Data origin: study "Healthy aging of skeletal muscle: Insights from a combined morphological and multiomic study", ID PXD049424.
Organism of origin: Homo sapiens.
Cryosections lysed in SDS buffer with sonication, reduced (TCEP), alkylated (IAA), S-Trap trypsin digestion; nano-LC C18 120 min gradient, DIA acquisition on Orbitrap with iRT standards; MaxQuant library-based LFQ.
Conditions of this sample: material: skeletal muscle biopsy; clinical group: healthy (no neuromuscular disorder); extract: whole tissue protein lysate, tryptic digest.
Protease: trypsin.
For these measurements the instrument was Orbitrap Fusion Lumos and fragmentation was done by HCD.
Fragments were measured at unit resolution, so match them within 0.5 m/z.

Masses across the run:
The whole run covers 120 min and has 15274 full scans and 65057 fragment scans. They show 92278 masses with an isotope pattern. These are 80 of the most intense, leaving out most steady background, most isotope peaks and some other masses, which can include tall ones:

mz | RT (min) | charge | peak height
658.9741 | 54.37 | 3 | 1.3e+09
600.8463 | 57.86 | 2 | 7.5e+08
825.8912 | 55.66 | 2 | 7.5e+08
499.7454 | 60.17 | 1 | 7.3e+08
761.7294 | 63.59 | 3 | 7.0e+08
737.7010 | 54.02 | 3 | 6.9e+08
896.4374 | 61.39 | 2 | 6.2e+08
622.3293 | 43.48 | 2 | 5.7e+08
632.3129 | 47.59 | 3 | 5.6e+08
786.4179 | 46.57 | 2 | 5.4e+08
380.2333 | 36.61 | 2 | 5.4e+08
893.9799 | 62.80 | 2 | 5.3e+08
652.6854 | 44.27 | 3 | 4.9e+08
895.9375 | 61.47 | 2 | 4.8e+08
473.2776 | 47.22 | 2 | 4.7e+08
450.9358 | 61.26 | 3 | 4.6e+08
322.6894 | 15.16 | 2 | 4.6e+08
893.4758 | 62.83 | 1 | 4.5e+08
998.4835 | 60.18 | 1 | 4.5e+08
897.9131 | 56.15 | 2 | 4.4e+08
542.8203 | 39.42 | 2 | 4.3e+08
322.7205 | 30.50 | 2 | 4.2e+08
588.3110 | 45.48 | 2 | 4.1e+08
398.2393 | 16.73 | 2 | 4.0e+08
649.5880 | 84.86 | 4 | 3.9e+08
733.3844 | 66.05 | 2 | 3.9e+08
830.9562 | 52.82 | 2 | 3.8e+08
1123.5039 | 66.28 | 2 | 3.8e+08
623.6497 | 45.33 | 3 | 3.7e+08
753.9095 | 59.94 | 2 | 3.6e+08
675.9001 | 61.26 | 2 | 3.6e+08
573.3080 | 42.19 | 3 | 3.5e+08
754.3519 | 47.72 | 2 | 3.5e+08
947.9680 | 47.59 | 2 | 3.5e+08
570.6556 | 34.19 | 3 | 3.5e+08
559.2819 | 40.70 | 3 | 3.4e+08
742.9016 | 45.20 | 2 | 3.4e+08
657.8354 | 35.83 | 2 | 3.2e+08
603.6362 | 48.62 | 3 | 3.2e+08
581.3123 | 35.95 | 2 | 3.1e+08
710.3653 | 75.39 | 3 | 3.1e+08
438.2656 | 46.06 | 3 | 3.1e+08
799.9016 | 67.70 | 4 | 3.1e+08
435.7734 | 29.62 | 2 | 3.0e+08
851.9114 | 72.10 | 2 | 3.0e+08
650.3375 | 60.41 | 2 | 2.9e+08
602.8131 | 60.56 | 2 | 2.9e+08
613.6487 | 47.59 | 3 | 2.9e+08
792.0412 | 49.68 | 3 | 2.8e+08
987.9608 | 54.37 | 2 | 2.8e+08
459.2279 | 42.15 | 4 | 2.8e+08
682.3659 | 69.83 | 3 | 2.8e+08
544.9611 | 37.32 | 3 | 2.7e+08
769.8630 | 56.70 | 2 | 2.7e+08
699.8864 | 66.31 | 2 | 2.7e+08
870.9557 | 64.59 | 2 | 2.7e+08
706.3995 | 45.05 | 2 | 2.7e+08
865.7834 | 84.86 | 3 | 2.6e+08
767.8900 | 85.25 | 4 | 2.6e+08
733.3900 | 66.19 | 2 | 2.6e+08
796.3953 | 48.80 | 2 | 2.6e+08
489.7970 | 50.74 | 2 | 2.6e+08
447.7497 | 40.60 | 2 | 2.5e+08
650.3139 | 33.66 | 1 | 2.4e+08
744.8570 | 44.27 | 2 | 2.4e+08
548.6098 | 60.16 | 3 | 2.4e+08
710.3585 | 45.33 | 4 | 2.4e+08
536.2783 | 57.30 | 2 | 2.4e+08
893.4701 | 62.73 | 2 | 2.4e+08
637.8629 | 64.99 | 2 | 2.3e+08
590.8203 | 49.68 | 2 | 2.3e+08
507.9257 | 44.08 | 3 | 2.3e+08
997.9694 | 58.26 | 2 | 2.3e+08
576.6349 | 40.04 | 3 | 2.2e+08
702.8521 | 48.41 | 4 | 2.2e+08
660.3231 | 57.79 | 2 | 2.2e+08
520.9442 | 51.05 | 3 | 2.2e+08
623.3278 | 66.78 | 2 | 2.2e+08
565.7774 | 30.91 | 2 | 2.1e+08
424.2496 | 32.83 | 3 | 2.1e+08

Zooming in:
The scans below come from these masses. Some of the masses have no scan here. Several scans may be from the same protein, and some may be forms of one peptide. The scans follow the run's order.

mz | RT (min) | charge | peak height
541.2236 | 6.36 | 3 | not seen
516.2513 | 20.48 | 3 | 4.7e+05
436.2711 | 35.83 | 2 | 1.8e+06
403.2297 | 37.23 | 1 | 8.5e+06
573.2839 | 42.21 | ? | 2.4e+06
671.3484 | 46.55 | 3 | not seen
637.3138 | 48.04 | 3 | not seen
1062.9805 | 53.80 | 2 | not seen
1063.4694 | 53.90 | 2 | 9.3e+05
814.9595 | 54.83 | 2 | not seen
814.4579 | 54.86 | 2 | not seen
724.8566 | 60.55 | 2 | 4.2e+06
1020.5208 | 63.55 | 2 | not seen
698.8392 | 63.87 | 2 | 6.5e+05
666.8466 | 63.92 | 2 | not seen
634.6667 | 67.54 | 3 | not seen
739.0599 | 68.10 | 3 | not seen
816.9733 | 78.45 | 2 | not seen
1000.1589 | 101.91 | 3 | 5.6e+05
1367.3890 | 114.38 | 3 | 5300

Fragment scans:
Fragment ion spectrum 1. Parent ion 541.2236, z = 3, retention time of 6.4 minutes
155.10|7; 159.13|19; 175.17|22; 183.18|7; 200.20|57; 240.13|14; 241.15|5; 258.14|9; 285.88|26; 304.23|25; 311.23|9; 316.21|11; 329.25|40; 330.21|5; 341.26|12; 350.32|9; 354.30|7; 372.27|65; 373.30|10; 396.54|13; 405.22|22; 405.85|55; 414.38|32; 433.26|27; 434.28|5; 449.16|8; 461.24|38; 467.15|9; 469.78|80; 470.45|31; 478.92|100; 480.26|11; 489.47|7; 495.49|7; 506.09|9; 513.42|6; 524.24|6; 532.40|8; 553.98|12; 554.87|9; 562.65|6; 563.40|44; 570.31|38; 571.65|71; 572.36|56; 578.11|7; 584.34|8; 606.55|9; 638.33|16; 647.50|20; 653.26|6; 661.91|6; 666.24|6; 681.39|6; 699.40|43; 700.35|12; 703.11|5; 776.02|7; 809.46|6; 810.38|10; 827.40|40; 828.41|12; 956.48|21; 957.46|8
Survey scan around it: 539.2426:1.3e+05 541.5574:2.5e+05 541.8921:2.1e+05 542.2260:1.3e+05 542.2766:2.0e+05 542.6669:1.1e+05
Suggested sequence: AKEC(triox)WEQEHEER
Confidence: probable, 90%
Next best: none
Protein: Troponin I, slow skeletal muscle (TNNI1, P19237)
Annotation:
155.10|7 = unknown; 159.13|19 = Imm-W; 175.17|22 = y1; 183.18|7 = b2-NH3; 200.20|57 = b2; 240.13|14 = unknown; 241.15|5 = unknown; 258.14|9 = unknown; 285.88|26 = y4²⁺; 304.23|25 = y2; 311.23|9 = b3-H2O; 316.21|11 = unknown; 329.25|40 = b3; 330.21|5 = unknown; 341.26|12 = unknown; 350.32|9 = y5²⁺; 354.30|7 = unknown; 372.27|65 = unknown; 373.30|10 = unknown; 396.54|13 = unknown; 405.22|22 = y6-H2O²⁺; 405.85|55 = unknown; 414.38|32 = y6²⁺; 433.26|27 = y3; 434.28|5 = y3 M+1; 449.16|8 = unknown; 461.24|38 = unknown; 467.15|9 = unknown; 469.78|80 = unknown; 470.45|31 = unknown; 478.92|100 = y7²⁺; 480.26|11 = b4; 489.47|7 = unknown; 495.49|7 = unknown; 506.09|9 = unknown; 513.42|6 = unknown; 524.24|6 = unknown; 532.40|8 = unknown; 553.98|12 = unknown; 554.87|9 = unknown; 562.65|6 = unknown; 563.40|44 = unknown; 570.31|38 = y4; 571.65|71 = y8²⁺; 572.36|56 = unknown; 578.11|7 = unknown; 584.34|8 = unknown; 606.55|9 = unknown; 638.33|16 = a5 or y9-H2O²⁺; 647.50|20 = y9²⁺; 653.26|6 = unknown; 661.91|6 = unknown; 666.24|6 = b5; 681.39|6 = y5-H2O; 699.40|43 = y5; 700.35|12 = y5 M+1; 703.11|5 = unknown; 776.02|7 = y11²⁺; 809.46|6 = y6-H2O; 810.38|10 = y6-NH3; 827.40|40 = y6; 828.41|12 = y6 M+1; 956.48|21 = y7; 957.46|8 = y7 M+1

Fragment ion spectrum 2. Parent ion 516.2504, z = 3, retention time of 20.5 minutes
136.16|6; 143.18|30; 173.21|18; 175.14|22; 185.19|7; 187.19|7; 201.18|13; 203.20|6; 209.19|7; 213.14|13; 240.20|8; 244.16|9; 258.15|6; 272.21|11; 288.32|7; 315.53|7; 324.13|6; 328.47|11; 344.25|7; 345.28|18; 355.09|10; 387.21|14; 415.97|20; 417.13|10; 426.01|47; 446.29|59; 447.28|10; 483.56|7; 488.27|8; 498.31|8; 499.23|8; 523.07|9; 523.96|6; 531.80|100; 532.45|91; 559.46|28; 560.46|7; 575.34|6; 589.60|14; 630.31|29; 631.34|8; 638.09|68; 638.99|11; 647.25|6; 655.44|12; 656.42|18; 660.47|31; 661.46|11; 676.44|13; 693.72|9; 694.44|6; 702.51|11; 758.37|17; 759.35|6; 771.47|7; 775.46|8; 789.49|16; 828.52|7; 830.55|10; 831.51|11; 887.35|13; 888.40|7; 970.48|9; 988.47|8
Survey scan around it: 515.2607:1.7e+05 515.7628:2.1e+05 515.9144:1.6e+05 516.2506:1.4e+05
Suggested sequence: RN(deam)DQDQETITGLR
Confidence: probable, 85%
Next best: none
Protein: Nebulin (NEB, P20929)
Annotation:
136.16|6 = unknown; 143.18|30 = unknown; 173.21|18 = y3²⁺; 175.14|22 = y1; 185.19|7 = unknown; 187.19|7 = unknown; 201.18|13 = unknown; 203.20|6 = unknown; 209.19|7 = unknown; 213.14|13 = unknown; 240.20|8 = unknown; 244.16|9 = a2; 258.15|6 = b4²⁺; 272.21|11 = b2; 288.32|7 = y2; 315.53|7 = unknown; 324.13|6 = unknown; 328.47|11 = unknown; 344.25|7 = unknown; 345.28|18 = y3; 355.09|10 = unknown; 387.21|14 = b3; 415.97|20 = unknown; 417.13|10 = unknown; 426.01|47 = unknown; 446.29|59 = y4; 447.28|10 = y4 M+1; 483.56|7 = unknown; 488.27|8 = unknown; 498.31|8 = b4-NH3; 499.23|8 = unknown; 523.07|9 = unknown; 523.96|6 = unknown; 531.80|100 = unknown; 532.45|91 = unknown; 559.46|28 = y5; 560.46|7 = y5 M+1; 575.34|6 = unknown; 589.60|14 = unknown; 630.31|29 = b5 or b11²⁺; 631.34|8 = unknown; 638.09|68 = y11²⁺; 638.99|11 = unknown; 647.25|6 = unknown; 655.44|12 = unknown; 656.42|18 = unknown; 660.47|31 = y6; 661.46|11 = y6 M+1; 676.44|13 = unknown; 693.72|9 = unknown; 694.44|6 = unknown; 702.51|11 = unknown; 758.37|17 = b6; 759.35|6 = b6 M+1; 771.47|7 = y7-H2O; 775.46|8 = unknown; 789.49|16 = y7; 828.52|7 = unknown; 830.55|10 = unknown; 831.51|11 = unknown; 887.35|13 = b7; 888.40|7 = b7 M+1; 970.48|9 = unknown; 988.47|8 = b8

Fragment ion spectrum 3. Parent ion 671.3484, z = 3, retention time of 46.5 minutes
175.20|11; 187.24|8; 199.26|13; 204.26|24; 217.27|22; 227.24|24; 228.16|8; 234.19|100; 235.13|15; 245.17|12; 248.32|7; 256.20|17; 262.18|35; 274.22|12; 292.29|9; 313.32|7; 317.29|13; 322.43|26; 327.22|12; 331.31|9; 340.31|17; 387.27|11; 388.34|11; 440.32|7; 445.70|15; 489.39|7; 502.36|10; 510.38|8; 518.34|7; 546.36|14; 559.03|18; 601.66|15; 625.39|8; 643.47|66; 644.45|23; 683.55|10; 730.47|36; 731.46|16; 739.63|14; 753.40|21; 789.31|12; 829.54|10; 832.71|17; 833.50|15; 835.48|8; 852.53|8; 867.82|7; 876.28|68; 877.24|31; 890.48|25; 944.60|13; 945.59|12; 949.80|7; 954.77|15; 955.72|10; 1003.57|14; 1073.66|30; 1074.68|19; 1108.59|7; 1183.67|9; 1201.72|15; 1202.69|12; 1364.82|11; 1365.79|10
Suggested sequence: NFSSVLYKEDVSPGTAIGK
Confidence: confident, 99%
Next best: none
Protein: Nebulin (NEB, P20929)
Annotation:
175.20|11 = unknown; 187.24|8 = unknown; 199.26|13 = unknown; 204.26|24 = y2; 217.27|22 = unknown; 227.24|24 = unknown; 228.16|8 = unknown; 234.19|100 = a2; 235.13|15 = unknown; 245.17|12 = b2-NH3 or y5²⁺; 248.32|7 = unknown; 256.20|17 = unknown; 262.18|35 = b2; 274.22|12 = unknown; 292.29|9 = unknown; 313.32|7 = y7-H2O²⁺; 317.29|13 = y3; 322.43|26 = y7²⁺; 327.22|12 = unknown; 331.31|9 = unknown; 340.31|17 = unknown; 387.27|11 = unknown; 388.34|11 = y4; 440.32|7 = unknown; 445.70|15 = unknown; 489.39|7 = y5; 502.36|10 = unknown; 510.38|8 = unknown; 518.34|7 = b5-NH3; 546.36|14 = y6; 559.03|18 = unknown; 601.66|15 = y12²⁺; 625.39|8 = unknown; 643.47|66 = y7; 644.45|23 = y7 M+1; 683.55|10 = unknown; 730.47|36 = y8; 731.46|16 = y8 M+1; 739.63|14 = y14²⁺; 753.40|21 = b14-H2O²⁺; 789.31|12 = y15²⁺; 829.54|10 = y9; 832.71|17 = y16²⁺; 833.50|15 = unknown; 835.48|8 = unknown; 852.53|8 = unknown; 867.82|7 = unknown; 876.28|68 = y17²⁺; 877.24|31 = unknown; 890.48|25 = unknown; 944.60|13 = y10; 945.59|12 = unknown; 949.80|7 = y18²⁺; 954.77|15 = unknown; 955.72|10 = unknown; 1003.57|14 = unknown; 1073.66|30 = y11; 1074.68|19 = y11 M+1; 1108.59|7 = unknown; 1183.67|9 = b10; 1201.72|15 = y12; 1202.69|12 = y12 M+1; 1364.82|11 = y13; 1365.79|10 = y13 M+1

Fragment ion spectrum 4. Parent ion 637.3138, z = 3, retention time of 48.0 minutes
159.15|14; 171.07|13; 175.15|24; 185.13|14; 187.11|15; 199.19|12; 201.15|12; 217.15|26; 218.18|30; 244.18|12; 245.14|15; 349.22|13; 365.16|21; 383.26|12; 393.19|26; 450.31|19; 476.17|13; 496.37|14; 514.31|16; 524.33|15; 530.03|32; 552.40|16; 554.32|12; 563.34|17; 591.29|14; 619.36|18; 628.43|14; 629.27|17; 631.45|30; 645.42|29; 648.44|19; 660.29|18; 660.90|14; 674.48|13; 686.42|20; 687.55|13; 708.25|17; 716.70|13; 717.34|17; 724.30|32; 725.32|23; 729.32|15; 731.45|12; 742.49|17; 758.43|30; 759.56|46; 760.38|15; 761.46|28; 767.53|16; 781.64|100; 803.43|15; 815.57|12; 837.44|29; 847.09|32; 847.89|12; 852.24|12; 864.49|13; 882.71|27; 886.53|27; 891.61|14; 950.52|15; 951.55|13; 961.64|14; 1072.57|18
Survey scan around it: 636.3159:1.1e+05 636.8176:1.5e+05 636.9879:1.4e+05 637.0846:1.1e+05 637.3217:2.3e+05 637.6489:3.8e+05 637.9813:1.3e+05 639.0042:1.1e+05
Suggested sequence: EGS(-h2o)HGLSMLGRPDIEMAK
Confidence: likely, 65%
Next best: E(-h2o)GSHGLSMLGRPDIEMAK - unlikely, 20%
Protein: Nebulin (NEB, P20929)
Annotation (top candidate):
159.15|14 = a2; 171.07|13 = unknown; 175.15|24 = unknown; 185.13|14 = unknown; 187.11|15 = b2; 199.19|12 = unknown; 201.15|12 = y2-NH3; 217.15|26 = unknown; 218.18|30 = y2; 244.18|12 = unknown; 245.14|15 = unknown; 349.22|13 = y3; 365.16|21 = unknown; 383.26|12 = unknown; 393.19|26 = b4; 450.31|19 = b5; 476.17|13 = unknown; 496.37|14 = unknown; 514.31|16 = unknown; 524.33|15 = unknown; 530.03|32 = unknown; 552.40|16 = unknown; 554.32|12 = b11²⁺; 563.34|17 = b6; 591.29|14 = y5; 619.36|18 = unknown; 628.43|14 = unknown; 629.27|17 = unknown; 631.45|30 = unknown; 645.42|29 = unknown; 648.44|19 = unknown; 660.29|18 = b13²⁺; 660.90|14 = unknown; 674.48|13 = y12²⁺; 686.42|20 = unknown; 687.55|13 = unknown; 708.25|17 = unknown; 716.70|13 = unknown; 717.34|17 = unknown; 724.30|32 = unknown; 725.32|23 = unknown; 729.32|15 = unknown; 731.45|12 = unknown; 742.49|17 = unknown; 758.43|30 = unknown; 759.56|46 = y14²⁺; 760.38|15 = unknown; 761.46|28 = unknown; 767.53|16 = unknown; 781.64|100 = b15²⁺; 803.43|15 = y7; 815.57|12 = unknown; 837.44|29 = unknown; 847.09|32 = b16²⁺; 847.89|12 = unknown; 852.24|12 = unknown; 864.49|13 = unknown; 882.71|27 = unknown; 886.53|27 = unknown; 891.61|14 = unknown; 950.52|15 = unknown; 951.55|13 = unknown; 961.64|14 = unknown; 1072.57|18 = unknown

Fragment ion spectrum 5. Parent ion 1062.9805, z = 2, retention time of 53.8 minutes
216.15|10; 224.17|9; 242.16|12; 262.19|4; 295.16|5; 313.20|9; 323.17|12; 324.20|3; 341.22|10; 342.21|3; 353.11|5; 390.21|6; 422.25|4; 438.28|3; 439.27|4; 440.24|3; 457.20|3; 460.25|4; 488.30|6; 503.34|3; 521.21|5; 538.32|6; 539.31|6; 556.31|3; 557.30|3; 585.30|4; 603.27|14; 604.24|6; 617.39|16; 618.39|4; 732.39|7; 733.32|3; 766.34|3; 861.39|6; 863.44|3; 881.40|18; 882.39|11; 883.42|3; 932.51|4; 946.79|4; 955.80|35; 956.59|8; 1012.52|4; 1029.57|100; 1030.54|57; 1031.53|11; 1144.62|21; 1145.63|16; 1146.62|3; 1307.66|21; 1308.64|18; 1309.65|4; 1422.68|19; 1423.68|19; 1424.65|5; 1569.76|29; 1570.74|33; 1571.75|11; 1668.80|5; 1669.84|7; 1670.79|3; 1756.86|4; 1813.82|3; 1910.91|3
Suggested sequence: TNPGSVFDYDPAEDNIQSR
Confidence: confident, 99%
Next best: none
Protein: Nebulin (NEB, P20929)
Annotation:
216.15|10 = b2; 224.17|9 = unknown; 242.16|12 = unknown; 262.19|4 = y2; 295.16|5 = b3-H2O; 313.20|9 = b3; 323.17|12 = unknown; 324.20|3 = unknown; 341.22|10 = unknown; 342.21|3 = unknown; 353.11|5 = b4-NH3; 390.21|6 = y3; 422.25|4 = unknown; 438.28|3 = unknown; 439.27|4 = b5-H2O; 440.24|3 = unknown; 457.20|3 = b5; 460.25|4 = unknown; 488.30|6 = unknown; 503.34|3 = y4; 521.21|5 = unknown; 538.32|6 = b6-H2O; 539.31|6 = unknown; 556.31|3 = b6; 557.30|3 = unknown; 585.30|4 = unknown; 603.27|14 = unknown; 604.24|6 = unknown; 617.39|16 = y5; 618.39|4 = y5 M+1; 732.39|7 = y6; 733.32|3 = y6 M+1; 766.34|3 = unknown; 861.39|6 = y7; 863.44|3 = unknown; 881.40|18 = unknown; 882.39|11 = unknown; 883.42|3 = unknown; 932.51|4 = y8; 946.79|4 = unknown; 955.80|35 = y17²⁺; 956.59|8 = unknown; 1012.52|4 = unknown; 1029.57|100 = y9; 1030.54|57 = y9 M+1; 1031.53|11 = unknown; 1144.62|21 = y10; 1145.63|16 = y10 M+1; 1146.62|3 = unknown; 1307.66|21 = y11; 1308.64|18 = y11 M+1; 1309.65|4 = unknown; 1422.68|19 = y12; 1423.68|19 = y12 M+1; 1424.65|5 = unknown; 1569.76|29 = y13; 1570.74|33 = y13 M+1; 1571.75|11 = unknown; 1668.80|5 = y14; 1669.84|7 = unknown; 1670.79|3 = unknown; 1756.86|4 = unknown; 1813.82|3 = unknown; 1910.91|3 = unknown

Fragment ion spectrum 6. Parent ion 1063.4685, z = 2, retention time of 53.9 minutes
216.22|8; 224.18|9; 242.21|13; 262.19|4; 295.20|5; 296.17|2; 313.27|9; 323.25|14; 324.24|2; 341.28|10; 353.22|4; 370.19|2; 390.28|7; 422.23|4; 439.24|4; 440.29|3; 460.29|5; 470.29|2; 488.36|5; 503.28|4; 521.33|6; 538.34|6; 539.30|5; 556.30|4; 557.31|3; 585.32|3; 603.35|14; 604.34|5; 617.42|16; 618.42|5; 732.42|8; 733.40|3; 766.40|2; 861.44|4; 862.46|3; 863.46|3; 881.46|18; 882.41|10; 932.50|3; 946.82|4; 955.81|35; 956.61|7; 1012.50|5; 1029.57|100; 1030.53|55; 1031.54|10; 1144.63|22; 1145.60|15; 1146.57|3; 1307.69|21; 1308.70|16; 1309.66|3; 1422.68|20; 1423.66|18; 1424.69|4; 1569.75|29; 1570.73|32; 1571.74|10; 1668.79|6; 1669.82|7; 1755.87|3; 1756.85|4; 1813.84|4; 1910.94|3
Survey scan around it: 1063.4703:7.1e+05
Suggested sequence: TNPGSVFDYDPAEDN(deam)IQSR
Confidence: unlikely, 35%
Next best: none
Protein: Nebulin (NEB, P20929), if the peptide is right
Annotation:
216.22|8 = b2; 224.18|9 = unknown; 242.21|13 = unknown; 262.19|4 = y2; 295.20|5 = b3-H2O; 296.17|2 = unknown; 313.27|9 = b3; 323.25|14 = unknown; 324.24|2 = unknown; 341.28|10 = unknown; 353.22|4 = b4-NH3; 370.19|2 = b4; 390.28|7 = y3; 422.23|4 = unknown; 439.24|4 = b5-H2O; 440.29|3 = unknown; 460.29|5 = unknown; 470.29|2 = unknown; 488.36|5 = unknown; 503.28|4 = y4; 521.33|6 = unknown; 538.34|6 = b6-H2O; 539.30|5 = unknown; 556.30|4 = b6; 557.31|3 = unknown; 585.32|3 = unknown; 603.35|14 = unknown; 604.34|5 = unknown; 617.42|16 = unknown; 618.42|5 = y5; 732.42|8 = unknown; 733.40|3 = y6; 766.40|2 = unknown; 861.44|4 = unknown; 862.46|3 = y7; 863.46|3 = unknown; 881.46|18 = unknown; 882.41|10 = unknown; 932.50|3 = unknown; 946.82|4 = unknown; 955.81|35 = y17²⁺; 956.61|7 = unknown; 1012.50|5 = y9-H2O; 1029.57|100 = unknown; 1030.53|55 = y9; 1031.54|10 = y9 M+1; 1144.63|22 = unknown; 1145.60|15 = y10; 1146.57|3 = y10 M+1; 1307.69|21 = unknown; 1308.70|16 = y11; 1309.66|3 = y11 M+1; 1422.68|20 = unknown; 1423.66|18 = y12; 1424.69|4 = y12 M+1; 1569.75|29 = unknown; 1570.73|32 = y13; 1571.74|10 = y13 M+1; 1668.79|6 = unknown; 1669.82|7 = y14; 1755.87|3 = unknown; 1756.85|4 = y15; 1813.84|4 = y16; 1910.94|3 = y17

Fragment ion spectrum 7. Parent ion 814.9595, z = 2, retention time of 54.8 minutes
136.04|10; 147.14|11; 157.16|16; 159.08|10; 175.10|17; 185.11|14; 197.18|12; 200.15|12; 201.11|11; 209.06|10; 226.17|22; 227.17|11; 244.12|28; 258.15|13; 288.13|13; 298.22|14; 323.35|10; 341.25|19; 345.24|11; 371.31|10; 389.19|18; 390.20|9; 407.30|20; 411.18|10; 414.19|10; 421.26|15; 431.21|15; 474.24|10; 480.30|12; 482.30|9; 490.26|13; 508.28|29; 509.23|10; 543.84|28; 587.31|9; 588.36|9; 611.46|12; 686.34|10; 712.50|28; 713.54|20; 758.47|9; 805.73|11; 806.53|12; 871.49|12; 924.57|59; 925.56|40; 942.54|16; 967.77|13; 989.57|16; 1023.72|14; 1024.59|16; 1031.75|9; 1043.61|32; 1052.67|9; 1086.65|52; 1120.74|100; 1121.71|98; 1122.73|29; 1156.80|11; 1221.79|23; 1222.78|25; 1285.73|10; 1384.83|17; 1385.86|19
Suggested sequence: DKYTPVPDTPILIR with an M+1 precursor
Confidence: confident, 99%
Next best: none
Protein: Nebulin (NEB, P20929)
Annotation:
136.04|10 = Imm-Y; 147.14|11 = unknown; 157.16|16 = y1-H2O; 159.08|10 = unknown; 175.10|17 = y1; 185.11|14 = unknown; 197.18|12 = unknown; 200.15|12 = unknown; 201.11|11 = unknown; 209.06|10 = unknown; 226.17|22 = b2-H2O; 227.17|11 = unknown; 244.12|28 = b2; 258.15|13 = unknown; 288.13|13 = y2; 298.22|14 = unknown; 323.35|10 = unknown; 341.25|19 = unknown; 345.24|11 = unknown; 371.31|10 = unknown; 389.19|18 = b3-H2O; 390.20|9 = unknown; 407.30|20 = b3; 411.18|10 = unknown; 414.19|10 = unknown; 421.26|15 = unknown; 431.21|15 = unknown; 474.24|10 = unknown; 480.30|12 = a4; 482.30|9 = unknown; 490.26|13 = b4-H2O; 508.28|29 = b4; 509.23|10 = b4 M+1; 543.84|28 = unknown; 587.31|9 = b5-H2O; 588.36|9 = unknown; 611.46|12 = y5; 686.34|10 = b6-H2O; 712.50|28 = y6; 713.54|20 = unknown; 758.47|9 = unknown; 805.73|11 = precursor-H2O²⁺; 806.53|12 = unknown; 871.49|12 = unknown; 924.57|59 = y8; 925.56|40 = y8 M+1; 942.54|16 = unknown; 967.77|13 = unknown; 989.57|16 = a9; 1023.72|14 = y9; 1024.59|16 = unknown; 1031.75|9 = unknown; 1043.61|32 = unknown; 1052.67|9 = unknown; 1086.65|52 = unknown; 1120.74|100 = y10; 1121.71|98 = unknown; 1122.73|29 = unknown; 1156.80|11 = unknown; 1221.79|23 = y11; 1222.78|25 = unknown; 1285.73|10 = unknown; 1384.83|17 = y12; 1385.86|19 = unknown

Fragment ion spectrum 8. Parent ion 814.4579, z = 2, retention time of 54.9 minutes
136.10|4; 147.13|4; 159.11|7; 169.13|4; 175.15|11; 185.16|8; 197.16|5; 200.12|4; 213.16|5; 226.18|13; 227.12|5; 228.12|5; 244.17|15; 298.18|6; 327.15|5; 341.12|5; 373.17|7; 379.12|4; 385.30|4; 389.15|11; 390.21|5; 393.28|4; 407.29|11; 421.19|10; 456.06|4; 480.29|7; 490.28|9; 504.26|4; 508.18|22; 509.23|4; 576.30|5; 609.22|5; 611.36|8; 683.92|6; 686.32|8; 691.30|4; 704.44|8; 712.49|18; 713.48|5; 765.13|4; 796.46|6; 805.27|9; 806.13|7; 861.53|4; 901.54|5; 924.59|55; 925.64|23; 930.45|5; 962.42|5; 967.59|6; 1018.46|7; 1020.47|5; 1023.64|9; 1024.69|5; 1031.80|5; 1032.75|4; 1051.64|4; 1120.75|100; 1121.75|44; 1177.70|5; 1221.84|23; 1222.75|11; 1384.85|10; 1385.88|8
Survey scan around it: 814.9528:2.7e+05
Suggested sequence: DKYTPVPDTPILIR
Confidence: confident, 99%
Next best: none
Protein: Nebulin (NEB, P20929)
Annotation:
136.10|4 = Imm-Y; 147.13|4 = unknown; 159.11|7 = unknown; 169.13|4 = unknown; 175.15|11 = y1; 185.16|8 = unknown; 197.16|5 = unknown; 200.12|4 = unknown; 213.16|5 = unknown; 226.18|13 = b2-H2O; 227.12|5 = unknown; 228.12|5 = unknown; 244.17|15 = b2; 298.18|6 = unknown; 327.15|5 = unknown; 341.12|5 = unknown; 373.17|7 = unknown; 379.12|4 = unknown; 385.30|4 = unknown; 389.15|11 = b3-H2O; 390.21|5 = unknown; 393.28|4 = unknown; 407.29|11 = b3; 421.19|10 = unknown; 456.06|4 = unknown; 480.29|7 = a4; 490.28|9 = b4-H2O; 504.26|4 = unknown; 508.18|22 = b4; 509.23|4 = b4 M+1; 576.30|5 = unknown; 609.22|5 = unknown; 611.36|8 = y5; 683.92|6 = unknown; 686.32|8 = b6-H2O; 691.30|4 = unknown; 704.44|8 = b6; 712.49|18 = y6; 713.48|5 = y6 M+1; 765.13|4 = unknown; 796.46|6 = unknown; 805.27|9 = precursor-H2O²⁺; 806.13|7 = unknown; 861.53|4 = unknown; 901.54|5 = unknown; 924.59|55 = y8; 925.64|23 = y8 M+1; 930.45|5 = unknown; 962.42|5 = unknown; 967.59|6 = unknown; 1018.46|7 = unknown; 1020.47|5 = unknown; 1023.64|9 = y9; 1024.69|5 = y9 M+1; 1031.80|5 = unknown; 1032.75|4 = unknown; 1051.64|4 = unknown; 1120.75|100 = y10; 1121.75|44 = y10 M+1; 1177.70|5 = unknown; 1221.84|23 = y11; 1222.75|11 = y11 M+1; 1384.85|10 = y12; 1385.88|8 = y12 M+1

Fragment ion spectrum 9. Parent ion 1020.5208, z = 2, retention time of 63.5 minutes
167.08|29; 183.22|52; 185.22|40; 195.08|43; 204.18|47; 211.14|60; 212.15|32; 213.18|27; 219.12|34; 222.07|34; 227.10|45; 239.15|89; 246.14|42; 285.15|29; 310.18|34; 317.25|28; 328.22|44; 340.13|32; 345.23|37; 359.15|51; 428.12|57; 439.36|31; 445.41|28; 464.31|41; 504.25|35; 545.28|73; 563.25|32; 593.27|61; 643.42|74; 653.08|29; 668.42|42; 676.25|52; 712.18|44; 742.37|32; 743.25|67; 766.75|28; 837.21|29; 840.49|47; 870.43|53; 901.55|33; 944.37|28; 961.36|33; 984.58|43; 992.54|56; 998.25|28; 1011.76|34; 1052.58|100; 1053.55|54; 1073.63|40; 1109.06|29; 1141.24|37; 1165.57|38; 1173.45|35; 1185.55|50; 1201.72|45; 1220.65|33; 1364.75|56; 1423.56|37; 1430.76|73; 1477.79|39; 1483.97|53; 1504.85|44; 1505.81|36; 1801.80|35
Relative to scan 3, the neutral mass is about 28.00 Da heavier. Recurring here: scan 3's y2, y3, y7, y10, y11, y12 and y13.
Suggested sequence: (fo)-NFSSVLYKEDVSPGTAIGK
Confidence: probable, 85%
Next best: none
Protein: Nebulin (NEB, P20929)
Annotation:
167.08|29 = unknown; 183.22|52 = unknown; 185.22|40 = unknown; 195.08|43 = unknown; 204.18|47 = y2; 211.14|60 = unknown; 212.15|32 = unknown; 213.18|27 = unknown; 219.12|34 = unknown; 222.07|34 = unknown; 227.10|45 = unknown; 239.15|89 = unknown; 246.14|42 = unknown; 285.15|29 = unknown; 310.18|34 = unknown; 317.25|28 = y3; 328.22|44 = unknown; 340.13|32 = unknown; 345.23|37 = unknown; 359.15|51 = b3-H2O; 428.12|57 = unknown; 439.36|31 = unknown; 445.41|28 = unknown; 464.31|41 = b4; 504.25|35 = unknown; 545.28|73 = b5-H2O; 563.25|32 = b5; 593.27|61 = unknown; 643.42|74 = y7; 653.08|29 = unknown; 668.42|42 = unknown; 676.25|52 = b6; 712.18|44 = unknown; 742.37|32 = unknown; 743.25|67 = unknown; 766.75|28 = unknown; 837.21|29 = unknown; 840.49|47 = unknown; 870.43|53 = unknown; 901.55|33 = unknown; 944.37|28 = y10; 961.36|33 = unknown; 984.58|43 = unknown; 992.54|56 = unknown; 998.25|28 = unknown; 1011.76|34 = precursor-H2O²⁺; 1052.58|100 = unknown; 1053.55|54 = unknown; 1073.63|40 = y11; 1109.06|29 = unknown; 1141.24|37 = unknown; 1165.57|38 = unknown; 1173.45|35 = unknown; 1185.55|50 = unknown; 1201.72|45 = y12; 1220.65|33 = unknown; 1364.75|56 = y13; 1423.56|37 = unknown; 1430.76|73 = unknown; 1477.79|39 = y14; 1483.97|53 = unknown; 1504.85|44 = unknown; 1505.81|36 = unknown; 1801.80|35 = unknown

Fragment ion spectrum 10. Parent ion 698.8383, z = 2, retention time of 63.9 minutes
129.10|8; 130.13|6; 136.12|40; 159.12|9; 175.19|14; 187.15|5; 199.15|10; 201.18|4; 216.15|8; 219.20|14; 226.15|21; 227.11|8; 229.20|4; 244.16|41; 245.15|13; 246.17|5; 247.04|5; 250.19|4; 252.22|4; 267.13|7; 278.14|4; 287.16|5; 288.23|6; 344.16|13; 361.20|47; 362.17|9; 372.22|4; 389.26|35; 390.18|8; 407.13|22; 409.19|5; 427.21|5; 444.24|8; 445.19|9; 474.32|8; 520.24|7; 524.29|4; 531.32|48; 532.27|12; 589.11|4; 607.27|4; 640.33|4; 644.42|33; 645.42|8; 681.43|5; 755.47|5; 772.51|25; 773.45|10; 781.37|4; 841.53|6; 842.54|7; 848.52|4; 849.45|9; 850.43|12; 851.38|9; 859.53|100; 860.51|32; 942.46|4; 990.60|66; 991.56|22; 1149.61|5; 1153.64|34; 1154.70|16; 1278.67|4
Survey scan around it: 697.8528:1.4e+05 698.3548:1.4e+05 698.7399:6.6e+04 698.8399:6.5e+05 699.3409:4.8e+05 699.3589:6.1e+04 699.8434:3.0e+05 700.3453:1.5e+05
Suggested sequence: ENYMSQLGIWR
Confidence: confident, 99%
Next best: none
Protein: Nebulin (NEB, P20929)
Annotation:
129.10|8 = unknown; 130.13|6 = unknown; 136.12|40 = Imm-Y; 159.12|9 = Imm-W; 175.19|14 = y1; 187.15|5 = unknown; 199.15|10 = unknown; 201.18|4 = unknown; 216.15|8 = a2; 219.20|14 = unknown; 226.15|21 = b2-H2O; 227.11|8 = unknown; 229.20|4 = unknown; 244.16|41 = b2; 245.15|13 = unknown; 246.17|5 = unknown; 247.04|5 = unknown; 250.19|4 = unknown; 252.22|4 = unknown; 267.13|7 = unknown; 278.14|4 = unknown; 287.16|5 = unknown; 288.23|6 = unknown; 344.16|13 = y2-NH3; 361.20|47 = y2; 362.17|9 = y2 M+1; 372.22|4 = unknown; 389.26|35 = b3-H2O; 390.18|8 = unknown; 407.13|22 = b3; 409.19|5 = unknown; 427.21|5 = unknown; 444.24|8 = unknown; 445.19|9 = unknown; 474.32|8 = y3; 520.24|7 = b4-H2O; 524.29|4 = unknown; 531.32|48 = y4; 532.27|12 = y4 M+1; 589.11|4 = unknown; 607.27|4 = b5-H2O; 640.33|4 = unknown; 644.42|33 = y5; 645.42|8 = y5 M+1; 681.43|5 = unknown; 755.47|5 = y6-NH3; 772.51|25 = y6; 773.45|10 = y6 M+1; 781.37|4 = unknown; 841.53|6 = y7-H2O; 842.54|7 = y7-NH3; 848.52|4 = b7-H2O; 849.45|9 = b7-NH3; 850.43|12 = unknown; 851.38|9 = unknown; 859.53|100 = y7; 860.51|32 = y7 M+1; 942.46|4 = unknown; 990.60|66 = y8; 991.56|22 = y8 M+1; 1149.61|5 = unknown; 1153.64|34 = y9; 1154.70|16 = y9 M+1; 1278.67|4 = unknown

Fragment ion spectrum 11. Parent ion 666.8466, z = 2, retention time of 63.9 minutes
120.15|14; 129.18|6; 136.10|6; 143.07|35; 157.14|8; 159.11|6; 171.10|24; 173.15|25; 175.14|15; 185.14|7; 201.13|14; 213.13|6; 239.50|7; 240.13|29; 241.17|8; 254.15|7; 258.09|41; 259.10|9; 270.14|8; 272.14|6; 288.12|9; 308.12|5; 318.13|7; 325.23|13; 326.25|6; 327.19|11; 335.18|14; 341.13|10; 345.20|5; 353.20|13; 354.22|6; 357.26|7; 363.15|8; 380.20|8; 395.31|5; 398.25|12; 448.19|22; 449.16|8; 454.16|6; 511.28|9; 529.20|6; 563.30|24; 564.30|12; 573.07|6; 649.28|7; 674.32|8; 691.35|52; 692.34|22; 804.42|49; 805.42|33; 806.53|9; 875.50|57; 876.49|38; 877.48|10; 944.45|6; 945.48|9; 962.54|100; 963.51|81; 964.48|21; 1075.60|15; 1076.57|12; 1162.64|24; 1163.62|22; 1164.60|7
Suggested sequence: GLSLSALQDLC(cam)R
Confidence: probable, 90%
Next best: none
Protein: Troponin I, slow skeletal muscle (TNNI1, P19237)
Annotation:
120.15|14 = unknown; 129.18|6 = unknown; 136.10|6 = unknown; 143.07|35 = a2; 157.14|8 = y1-H2O; 159.11|6 = unknown; 171.10|24 = b2; 173.15|25 = unknown; 175.14|15 = y1; 185.14|7 = unknown; 201.13|14 = unknown; 213.13|6 = unknown; 239.50|7 = unknown; 240.13|29 = b3-H2O; 241.17|8 = unknown; 254.15|7 = unknown; 258.09|41 = b3; 259.10|9 = unknown; 270.14|8 = unknown; 272.14|6 = unknown; 288.12|9 = unknown; 308.12|5 = unknown; 318.13|7 = y2-NH3; 325.23|13 = unknown; 326.25|6 = unknown; 327.19|11 = unknown; 335.18|14 = y2; 341.13|10 = unknown; 345.20|5 = unknown; 353.20|13 = b4-H2O; 354.22|6 = unknown; 357.26|7 = unknown; 363.15|8 = unknown; 380.20|8 = unknown; 395.31|5 = unknown; 398.25|12 = unknown; 448.19|22 = y3; 449.16|8 = y3 M+1; 454.16|6 = unknown; 511.28|9 = b6-H2O; 529.20|6 = unknown; 563.30|24 = y4; 564.30|12 = unknown; 573.07|6 = unknown; 649.28|7 = unknown; 674.32|8 = y5-NH3; 691.35|52 = y5; 692.34|22 = y5 M+1; 804.42|49 = y6; 805.42|33 = y6 M+1; 806.53|9 = unknown; 875.50|57 = y7; 876.49|38 = y7 M+1; 877.48|10 = unknown; 944.45|6 = y8-H2O; 945.48|9 = y8-NH3; 962.54|100 = y8; 963.51|81 = unknown; 964.48|21 = unknown; 1075.60|15 = y9; 1076.57|12 = y9 M+1; 1162.64|24 = y10; 1163.62|22 = unknown; 1164.60|7 = unknown

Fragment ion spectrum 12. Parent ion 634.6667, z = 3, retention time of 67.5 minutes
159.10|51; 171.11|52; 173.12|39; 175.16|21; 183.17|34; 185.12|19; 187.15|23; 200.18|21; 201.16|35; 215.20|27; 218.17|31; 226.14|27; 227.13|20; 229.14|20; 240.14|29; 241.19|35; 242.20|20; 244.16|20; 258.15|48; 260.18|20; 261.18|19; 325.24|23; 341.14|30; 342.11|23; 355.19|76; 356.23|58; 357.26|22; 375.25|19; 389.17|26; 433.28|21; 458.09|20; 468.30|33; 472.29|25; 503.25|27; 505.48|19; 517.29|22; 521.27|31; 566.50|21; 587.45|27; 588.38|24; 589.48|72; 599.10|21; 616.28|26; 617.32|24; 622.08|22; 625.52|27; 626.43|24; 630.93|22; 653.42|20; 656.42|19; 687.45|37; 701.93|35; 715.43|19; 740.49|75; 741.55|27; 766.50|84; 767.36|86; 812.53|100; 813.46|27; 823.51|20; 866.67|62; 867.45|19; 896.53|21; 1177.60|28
Suggested sequence: GLSLSALQDLC(triox)RELHAK
Confidence: probable, 85%
Next best: none
Protein: Troponin I, slow skeletal muscle (TNNI1, P19237)
Annotation:
159.10|51 = unknown; 171.11|52 = b2; 173.12|39 = unknown; 175.16|21 = unknown; 183.17|34 = unknown; 185.12|19 = unknown; 187.15|23 = unknown; 200.18|21 = y2-H2O; 201.16|35 = y2-NH3; 215.20|27 = unknown; 218.17|31 = y2; 226.14|27 = unknown; 227.13|20 = unknown; 229.14|20 = unknown; 240.14|29 = b3-H2O; 241.19|35 = unknown; 242.20|20 = unknown; 244.16|20 = unknown; 258.15|48 = b3; 260.18|20 = unknown; 261.18|19 = unknown; 325.24|23 = unknown; 341.14|30 = unknown; 342.11|23 = unknown; 355.19|76 = y3; 356.23|58 = unknown; 357.26|22 = unknown; 375.25|19 = unknown; 389.17|26 = unknown; 433.28|21 = unknown; 458.09|20 = unknown; 468.30|33 = y4; 472.29|25 = unknown; 503.25|27 = unknown; 505.48|19 = unknown; 517.29|22 = unknown; 521.27|31 = unknown; 566.50|21 = b11-H2O²⁺ or y9²⁺; 587.45|27 = unknown; 588.38|24 = unknown; 589.48|72 = unknown; 599.10|21 = unknown; 616.28|26 = unknown; 617.32|24 = unknown; 622.08|22 = unknown; 625.52|27 = unknown; 626.43|24 = unknown; 630.93|22 = y10²⁺; 653.42|20 = b12²⁺; 656.42|19 = unknown; 687.45|37 = y11²⁺; 701.93|35 = unknown; 715.43|19 = unknown; 740.49|75 = unknown; 741.55|27 = unknown; 766.50|84 = y13²⁺; 767.36|86 = unknown; 812.53|100 = unknown; 813.46|27 = unknown; 823.51|20 = unknown; 866.67|62 = y15²⁺; 867.45|19 = unknown; 896.53|21 = unknown; 1177.60|28 = unknown

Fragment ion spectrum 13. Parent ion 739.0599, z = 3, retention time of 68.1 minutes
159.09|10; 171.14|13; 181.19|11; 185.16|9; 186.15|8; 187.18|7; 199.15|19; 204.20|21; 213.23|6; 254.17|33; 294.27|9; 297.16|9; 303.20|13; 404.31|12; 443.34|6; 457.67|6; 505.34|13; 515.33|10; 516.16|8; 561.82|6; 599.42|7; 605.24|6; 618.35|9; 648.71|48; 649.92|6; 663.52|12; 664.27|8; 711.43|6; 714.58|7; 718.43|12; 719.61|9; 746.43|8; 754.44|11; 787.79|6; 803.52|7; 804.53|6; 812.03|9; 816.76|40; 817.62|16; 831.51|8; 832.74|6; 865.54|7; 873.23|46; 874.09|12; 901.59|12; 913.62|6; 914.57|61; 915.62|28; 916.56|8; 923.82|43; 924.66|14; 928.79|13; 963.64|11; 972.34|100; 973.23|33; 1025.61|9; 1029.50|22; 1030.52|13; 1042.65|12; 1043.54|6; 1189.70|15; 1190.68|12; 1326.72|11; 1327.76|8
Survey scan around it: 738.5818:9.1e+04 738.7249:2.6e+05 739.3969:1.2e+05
Suggested sequence: ASLPTLGFTHFQ(deam)PAQLTTVGK
Confidence: possible, 60%
Next best: ASLPTLGFTHFQPAQLTTVGK with an M+1 precursor - unlikely, 10%
Protein: Adenylosuccinate lyase (ADSL, P30566), if the peptide is right
Annotation (top candidate):
159.09|10 = b2; 171.14|13 = unknown; 181.19|11 = unknown; 185.16|9 = b4²⁺; 186.15|8 = unknown; 187.18|7 = unknown; 199.15|19 = unknown; 204.20|21 = y2; 213.23|6 = unknown; 254.17|33 = b3-H2O; 294.27|9 = unknown; 297.16|9 = unknown; 303.20|13 = y3; 404.31|12 = y4; 443.34|6 = y12³⁺; 457.67|6 = unknown; 505.34|13 = y5; 515.33|10 = unknown; 516.16|8 = unknown; 561.82|6 = unknown; 599.42|7 = unknown; 605.24|6 = unknown; 618.35|9 = y6; 648.71|48 = y18³⁺; 649.92|6 = unknown; 663.52|12 = unknown; 664.27|8 = y12²⁺; 711.43|6 = unknown; 714.58|7 = unknown; 718.43|12 = unknown; 719.61|9 = unknown; 746.43|8 = y7; 754.44|11 = unknown; 787.79|6 = unknown; 803.52|7 = unknown; 804.53|6 = unknown; 812.03|9 = unknown; 816.76|40 = y15²⁺; 817.62|16 = unknown; 831.51|8 = unknown; 832.74|6 = unknown; 865.54|7 = unknown; 873.23|46 = y16²⁺; 874.09|12 = unknown; 901.59|12 = unknown; 913.62|6 = unknown; 914.57|61 = y9; 915.62|28 = y9 M+1; 916.56|8 = unknown; 923.82|43 = y17²⁺; 924.66|14 = unknown; 928.79|13 = unknown; 963.64|11 = y18-H2O²⁺; 972.34|100 = y18²⁺; 973.23|33 = unknown; 1025.61|9 = b10; 1029.50|22 = y19²⁺; 1030.52|13 = unknown; 1042.65|12 = unknown; 1043.54|6 = unknown; 1189.70|15 = unknown; 1190.68|12 = unknown; 1326.72|11 = unknown; 1327.76|8 = unknown

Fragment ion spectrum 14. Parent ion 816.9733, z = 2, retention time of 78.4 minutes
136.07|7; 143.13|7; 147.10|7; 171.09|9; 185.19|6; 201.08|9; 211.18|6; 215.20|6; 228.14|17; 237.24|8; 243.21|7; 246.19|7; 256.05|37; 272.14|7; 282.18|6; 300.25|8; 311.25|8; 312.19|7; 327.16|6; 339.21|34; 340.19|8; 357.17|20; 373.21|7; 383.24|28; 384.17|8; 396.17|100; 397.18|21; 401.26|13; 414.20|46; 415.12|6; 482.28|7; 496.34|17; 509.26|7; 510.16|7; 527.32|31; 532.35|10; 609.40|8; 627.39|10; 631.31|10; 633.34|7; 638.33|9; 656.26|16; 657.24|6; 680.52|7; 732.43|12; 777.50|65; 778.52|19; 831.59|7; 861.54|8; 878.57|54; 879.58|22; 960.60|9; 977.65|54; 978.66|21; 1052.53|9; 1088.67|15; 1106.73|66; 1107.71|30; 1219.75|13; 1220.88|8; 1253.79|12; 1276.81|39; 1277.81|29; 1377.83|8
Suggested sequence: (fo)-NLTGLEVTPALLHVK
Confidence: probable, 85%
Next best: none
Protein: Nebulin (NEB, P20929)
Annotation:
136.07|7 = unknown; 143.13|7 = b1; 147.10|7 = y1; 171.09|9 = unknown; 185.19|6 = unknown; 201.08|9 = unknown; 211.18|6 = unknown; 215.20|6 = unknown; 228.14|17 = a2 or y2-H2O; 237.24|8 = unknown; 243.21|7 = unknown; 246.19|7 = y2; 256.05|37 = b2; 272.14|7 = unknown; 282.18|6 = unknown; 300.25|8 = unknown; 311.25|8 = unknown; 312.19|7 = unknown; 327.16|6 = unknown; 339.21|34 = b3-H2O; 340.19|8 = unknown; 357.17|20 = b3; 373.21|7 = unknown; 383.24|28 = y3; 384.17|8 = y3 M+1; 396.17|100 = b4-H2O; 397.18|21 = unknown; 401.26|13 = unknown; 414.20|46 = b4; 415.12|6 = b4 M+1; 482.28|7 = unknown; 496.34|17 = y4; 509.26|7 = b5-H2O; 510.16|7 = b5-NH3; 527.32|31 = b5; 532.35|10 = unknown; 609.40|8 = y5; 627.39|10 = unknown; 631.31|10 = unknown; 633.34|7 = unknown; 638.33|9 = b6-H2O; 656.26|16 = b6; 657.24|6 = b6 M+1; 680.52|7 = y6; 732.43|12 = unknown; 777.50|65 = y7; 778.52|19 = y7 M+1; 831.59|7 = unknown; 861.54|8 = y8-NH3; 878.57|54 = y8; 879.58|22 = y8 M+1; 960.60|9 = y9-NH3; 977.65|54 = y9; 978.66|21 = y9 M+1; 1052.53|9 = unknown; 1088.67|15 = y10-H2O; 1106.73|66 = y10; 1107.71|30 = y10 M+1; 1219.75|13 = y11; 1220.88|8 = y11 M+1; 1253.79|12 = unknown; 1276.81|39 = y12; 1277.81|29 = y12 M+1; 1377.83|8 = y13

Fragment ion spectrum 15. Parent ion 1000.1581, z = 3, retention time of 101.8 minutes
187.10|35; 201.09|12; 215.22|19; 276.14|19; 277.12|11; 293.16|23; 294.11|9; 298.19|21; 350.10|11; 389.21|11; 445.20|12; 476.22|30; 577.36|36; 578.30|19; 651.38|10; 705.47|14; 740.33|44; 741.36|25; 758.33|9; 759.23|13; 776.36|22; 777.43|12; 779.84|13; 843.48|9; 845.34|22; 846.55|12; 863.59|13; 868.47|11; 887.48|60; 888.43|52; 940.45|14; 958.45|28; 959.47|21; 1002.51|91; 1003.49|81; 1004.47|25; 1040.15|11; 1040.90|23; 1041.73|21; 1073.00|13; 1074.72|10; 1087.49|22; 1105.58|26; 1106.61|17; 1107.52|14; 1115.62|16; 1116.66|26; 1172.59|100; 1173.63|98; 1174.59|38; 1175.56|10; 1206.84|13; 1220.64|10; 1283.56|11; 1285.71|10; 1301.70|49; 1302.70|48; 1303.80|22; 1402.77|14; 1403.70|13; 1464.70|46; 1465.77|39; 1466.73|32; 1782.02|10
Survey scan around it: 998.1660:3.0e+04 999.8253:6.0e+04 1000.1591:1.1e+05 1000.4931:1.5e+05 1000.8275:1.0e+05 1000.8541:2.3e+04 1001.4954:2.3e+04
Suggested sequence: TLSSSTQASIEIDSLYEGIDFYTSITR with an M+1 precursor
Confidence: probable, 90%
Next best: none
Protein: Heat shock cognate 71 kDa protein (HSPA8, P11142)
Annotation:
187.10|35 = a2; 201.09|12 = unknown; 215.22|19 = b2; 276.14|19 = y2; 277.12|11 = unknown; 293.16|23 = unknown; 294.11|9 = unknown; 298.19|21 = unknown; 350.10|11 = unknown; 389.21|11 = b4 or y3; 445.20|12 = unknown; 476.22|30 = b5 or y4; 577.36|36 = y5; 578.30|19 = unknown; 651.38|10 = y11²⁺; 705.47|14 = b7; 740.33|44 = y6; 741.36|25 = y6 M+1; 758.33|9 = b8-H2O; 759.23|13 = unknown; 776.36|22 = b8; 777.43|12 = b8 M+1; 779.84|13 = unknown; 843.48|9 = unknown; 845.34|22 = b9-H2O; 846.55|12 = unknown; 863.59|13 = unknown; 868.47|11 = unknown; 887.48|60 = y7; 888.43|52 = unknown; 940.45|14 = unknown; 958.45|28 = b10-H2O; 959.47|21 = unknown; 1002.51|91 = y8; 1003.49|81 = unknown; 1004.47|25 = unknown; 1040.15|11 = unknown; 1040.90|23 = unknown; 1041.73|21 = unknown; 1073.00|13 = unknown; 1074.72|10 = unknown; 1087.49|22 = b11-H2O; 1105.58|26 = b11; 1106.61|17 = b11 M+1; 1107.52|14 = unknown; 1115.62|16 = y9; 1116.66|26 = unknown; 1172.59|100 = y10; 1173.63|98 = unknown; 1174.59|38 = unknown; 1175.56|10 = unknown; 1206.84|13 = unknown; 1220.64|10 = unknown; 1283.56|11 = y11-H2O; 1285.71|10 = unknown; 1301.70|49 = y11; 1302.70|48 = y11 M+1; 1303.80|22 = unknown; 1402.77|14 = unknown; 1403.70|13 = unknown; 1464.70|46 = y12; 1465.77|39 = y12 M+1; 1466.73|32 = unknown; 1782.02|10 = unknown

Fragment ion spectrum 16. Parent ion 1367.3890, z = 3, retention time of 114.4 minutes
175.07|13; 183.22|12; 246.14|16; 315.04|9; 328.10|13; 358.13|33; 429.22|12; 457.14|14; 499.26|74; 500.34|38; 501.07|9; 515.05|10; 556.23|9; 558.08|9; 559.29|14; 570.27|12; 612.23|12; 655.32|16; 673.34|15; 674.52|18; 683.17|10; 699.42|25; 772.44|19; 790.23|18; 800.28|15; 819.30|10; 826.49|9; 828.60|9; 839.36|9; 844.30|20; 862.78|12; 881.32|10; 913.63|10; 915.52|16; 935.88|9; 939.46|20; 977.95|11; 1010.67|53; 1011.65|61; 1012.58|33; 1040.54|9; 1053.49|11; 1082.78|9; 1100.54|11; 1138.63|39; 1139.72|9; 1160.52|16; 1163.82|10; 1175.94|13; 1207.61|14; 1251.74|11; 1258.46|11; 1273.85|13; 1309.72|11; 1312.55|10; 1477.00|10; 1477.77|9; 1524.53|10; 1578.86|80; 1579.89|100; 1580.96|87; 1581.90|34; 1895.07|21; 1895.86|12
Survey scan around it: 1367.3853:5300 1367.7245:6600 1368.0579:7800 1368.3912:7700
Suggested sequence: AWQTATTTLNASNLIYPIFVTDVPDDIQPITSLPGVAR with an M+1 precursor
Confidence: possible, 40%
Next best: AWQ(deam)TATTTLNASNLIYPIFVTDVPDDIQPITSLPGVAR - unlikely, 35%; AWQTATTTLN(deam)ASNLIYPIFVTDVPDDIQPITSLPGVAR - unlikely, 5%
Protein: Delta-aminolevulinic acid dehydratase (ALAD, P13716)
Annotation (top candidate):
175.07|13 = y1; 183.22|12 = unknown; 246.14|16 = y2; 315.04|9 = unknown; 328.10|13 = y3-NH3; 358.13|33 = a3; 429.22|12 = unknown; 457.14|14 = unknown; 499.26|74 = y5; 500.34|38 = unknown; 501.07|9 = unknown; 515.05|10 = unknown; 556.23|9 = unknown; 558.08|9 = unknown; 559.29|14 = unknown; 570.27|12 = unknown; 612.23|12 = y6; 655.32|16 = unknown; 673.34|15 = unknown; 674.52|18 = unknown; 683.17|10 = unknown; 699.42|25 = y7; 772.44|19 = unknown; 790.23|18 = unknown; 800.28|15 = unknown; 819.30|10 = unknown; 826.49|9 = unknown; 828.60|9 = unknown; 839.36|9 = y16²⁺; 844.30|20 = b8-NH3; 862.78|12 = unknown; 881.32|10 = unknown; 913.63|10 = y9; 915.52|16 = unknown; 935.88|9 = unknown; 939.46|20 = unknown; 977.95|11 = unknown; 1010.67|53 = y10; 1011.65|61 = unknown; 1012.58|33 = unknown; 1040.54|9 = unknown; 1053.49|11 = unknown; 1082.78|9 = unknown; 1100.54|11 = unknown; 1138.63|39 = y11; 1139.72|9 = y11 M+1; 1160.52|16 = unknown; 1163.82|10 = unknown; 1175.94|13 = y22²⁺; 1207.61|14 = unknown; 1251.74|11 = y12; 1258.46|11 = unknown; 1273.85|13 = unknown; 1309.72|11 = b24²⁺; 1312.55|10 = unknown; 1477.00|10 = unknown; 1477.77|9 = unknown; 1524.53|10 = unknown; 1578.86|80 = y15; 1579.89|100 = unknown; 1580.96|87 = unknown; 1581.90|34 = unknown; 1895.07|21 = unknown; 1895.86|12 = unknown

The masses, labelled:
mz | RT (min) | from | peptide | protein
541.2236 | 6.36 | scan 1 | AKEC(triox)WEQEHEER | TNNI1
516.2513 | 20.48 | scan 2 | RN(deam)DQDQETITGLR | NEB
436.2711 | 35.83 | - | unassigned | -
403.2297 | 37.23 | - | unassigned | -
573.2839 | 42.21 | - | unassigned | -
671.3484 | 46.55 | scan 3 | NFSSVLYKEDVSPGTAIGK | NEB
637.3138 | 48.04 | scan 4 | EGS(-h2o)HGLSMLGRPDIEMAK (site uncertain) | NEB
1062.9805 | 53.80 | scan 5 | TNPGSVFDYDPAEDNIQSR | NEB
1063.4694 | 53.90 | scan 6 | TNPGSVFDYDPAEDN(deam)IQSR (only a guess) | NEB, if the peptide is right
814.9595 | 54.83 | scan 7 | DKYTPVPDTPILIR with an M+1 precursor | NEB
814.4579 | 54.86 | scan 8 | DKYTPVPDTPILIR | NEB
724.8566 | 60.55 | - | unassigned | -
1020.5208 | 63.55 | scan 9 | (fo)-NFSSVLYKEDVSPGTAIGK | NEB
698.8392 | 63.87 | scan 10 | ENYMSQLGIWR | NEB
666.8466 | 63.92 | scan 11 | GLSLSALQDLC(cam)R | TNNI1
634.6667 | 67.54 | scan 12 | GLSLSALQDLC(triox)RELHAK | TNNI1
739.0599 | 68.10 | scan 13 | ASLPTLGFTHFQ(deam)PAQLTTVGK (uncertain) | ADSL, if the peptide is right
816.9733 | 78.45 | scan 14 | (fo)-NLTGLEVTPALLHVK | NEB
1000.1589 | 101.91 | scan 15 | TLSSSTQASIEIDSLYEGIDFYTSITR with an M+1 precursor | HSPA8
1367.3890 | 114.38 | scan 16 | AWQTATTTLNASNLIYPIFVTDVPDDIQPITSLPGVAR with an M+1 precursor (modification uncertain) | ALAD

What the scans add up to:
- Scans 1, 11 and 12: 3 peptides of Troponin I, slow skeletal muscle (TNNI1, P19237). These scans cover residues 26-37 and 56-72 of its 187 residues.
- Scans 2, 3, 4, 5, 7, 8, 9, 10 and 14: 7 peptides of Nebulin (NEB, P20929). These scans cover residues 6941-6954, 7004-7014, 7468-7485, 7650-7664, 7849-7867, 8343-8355 and 8359-8377 of its 8525 residues. Scan 6 may belong here too.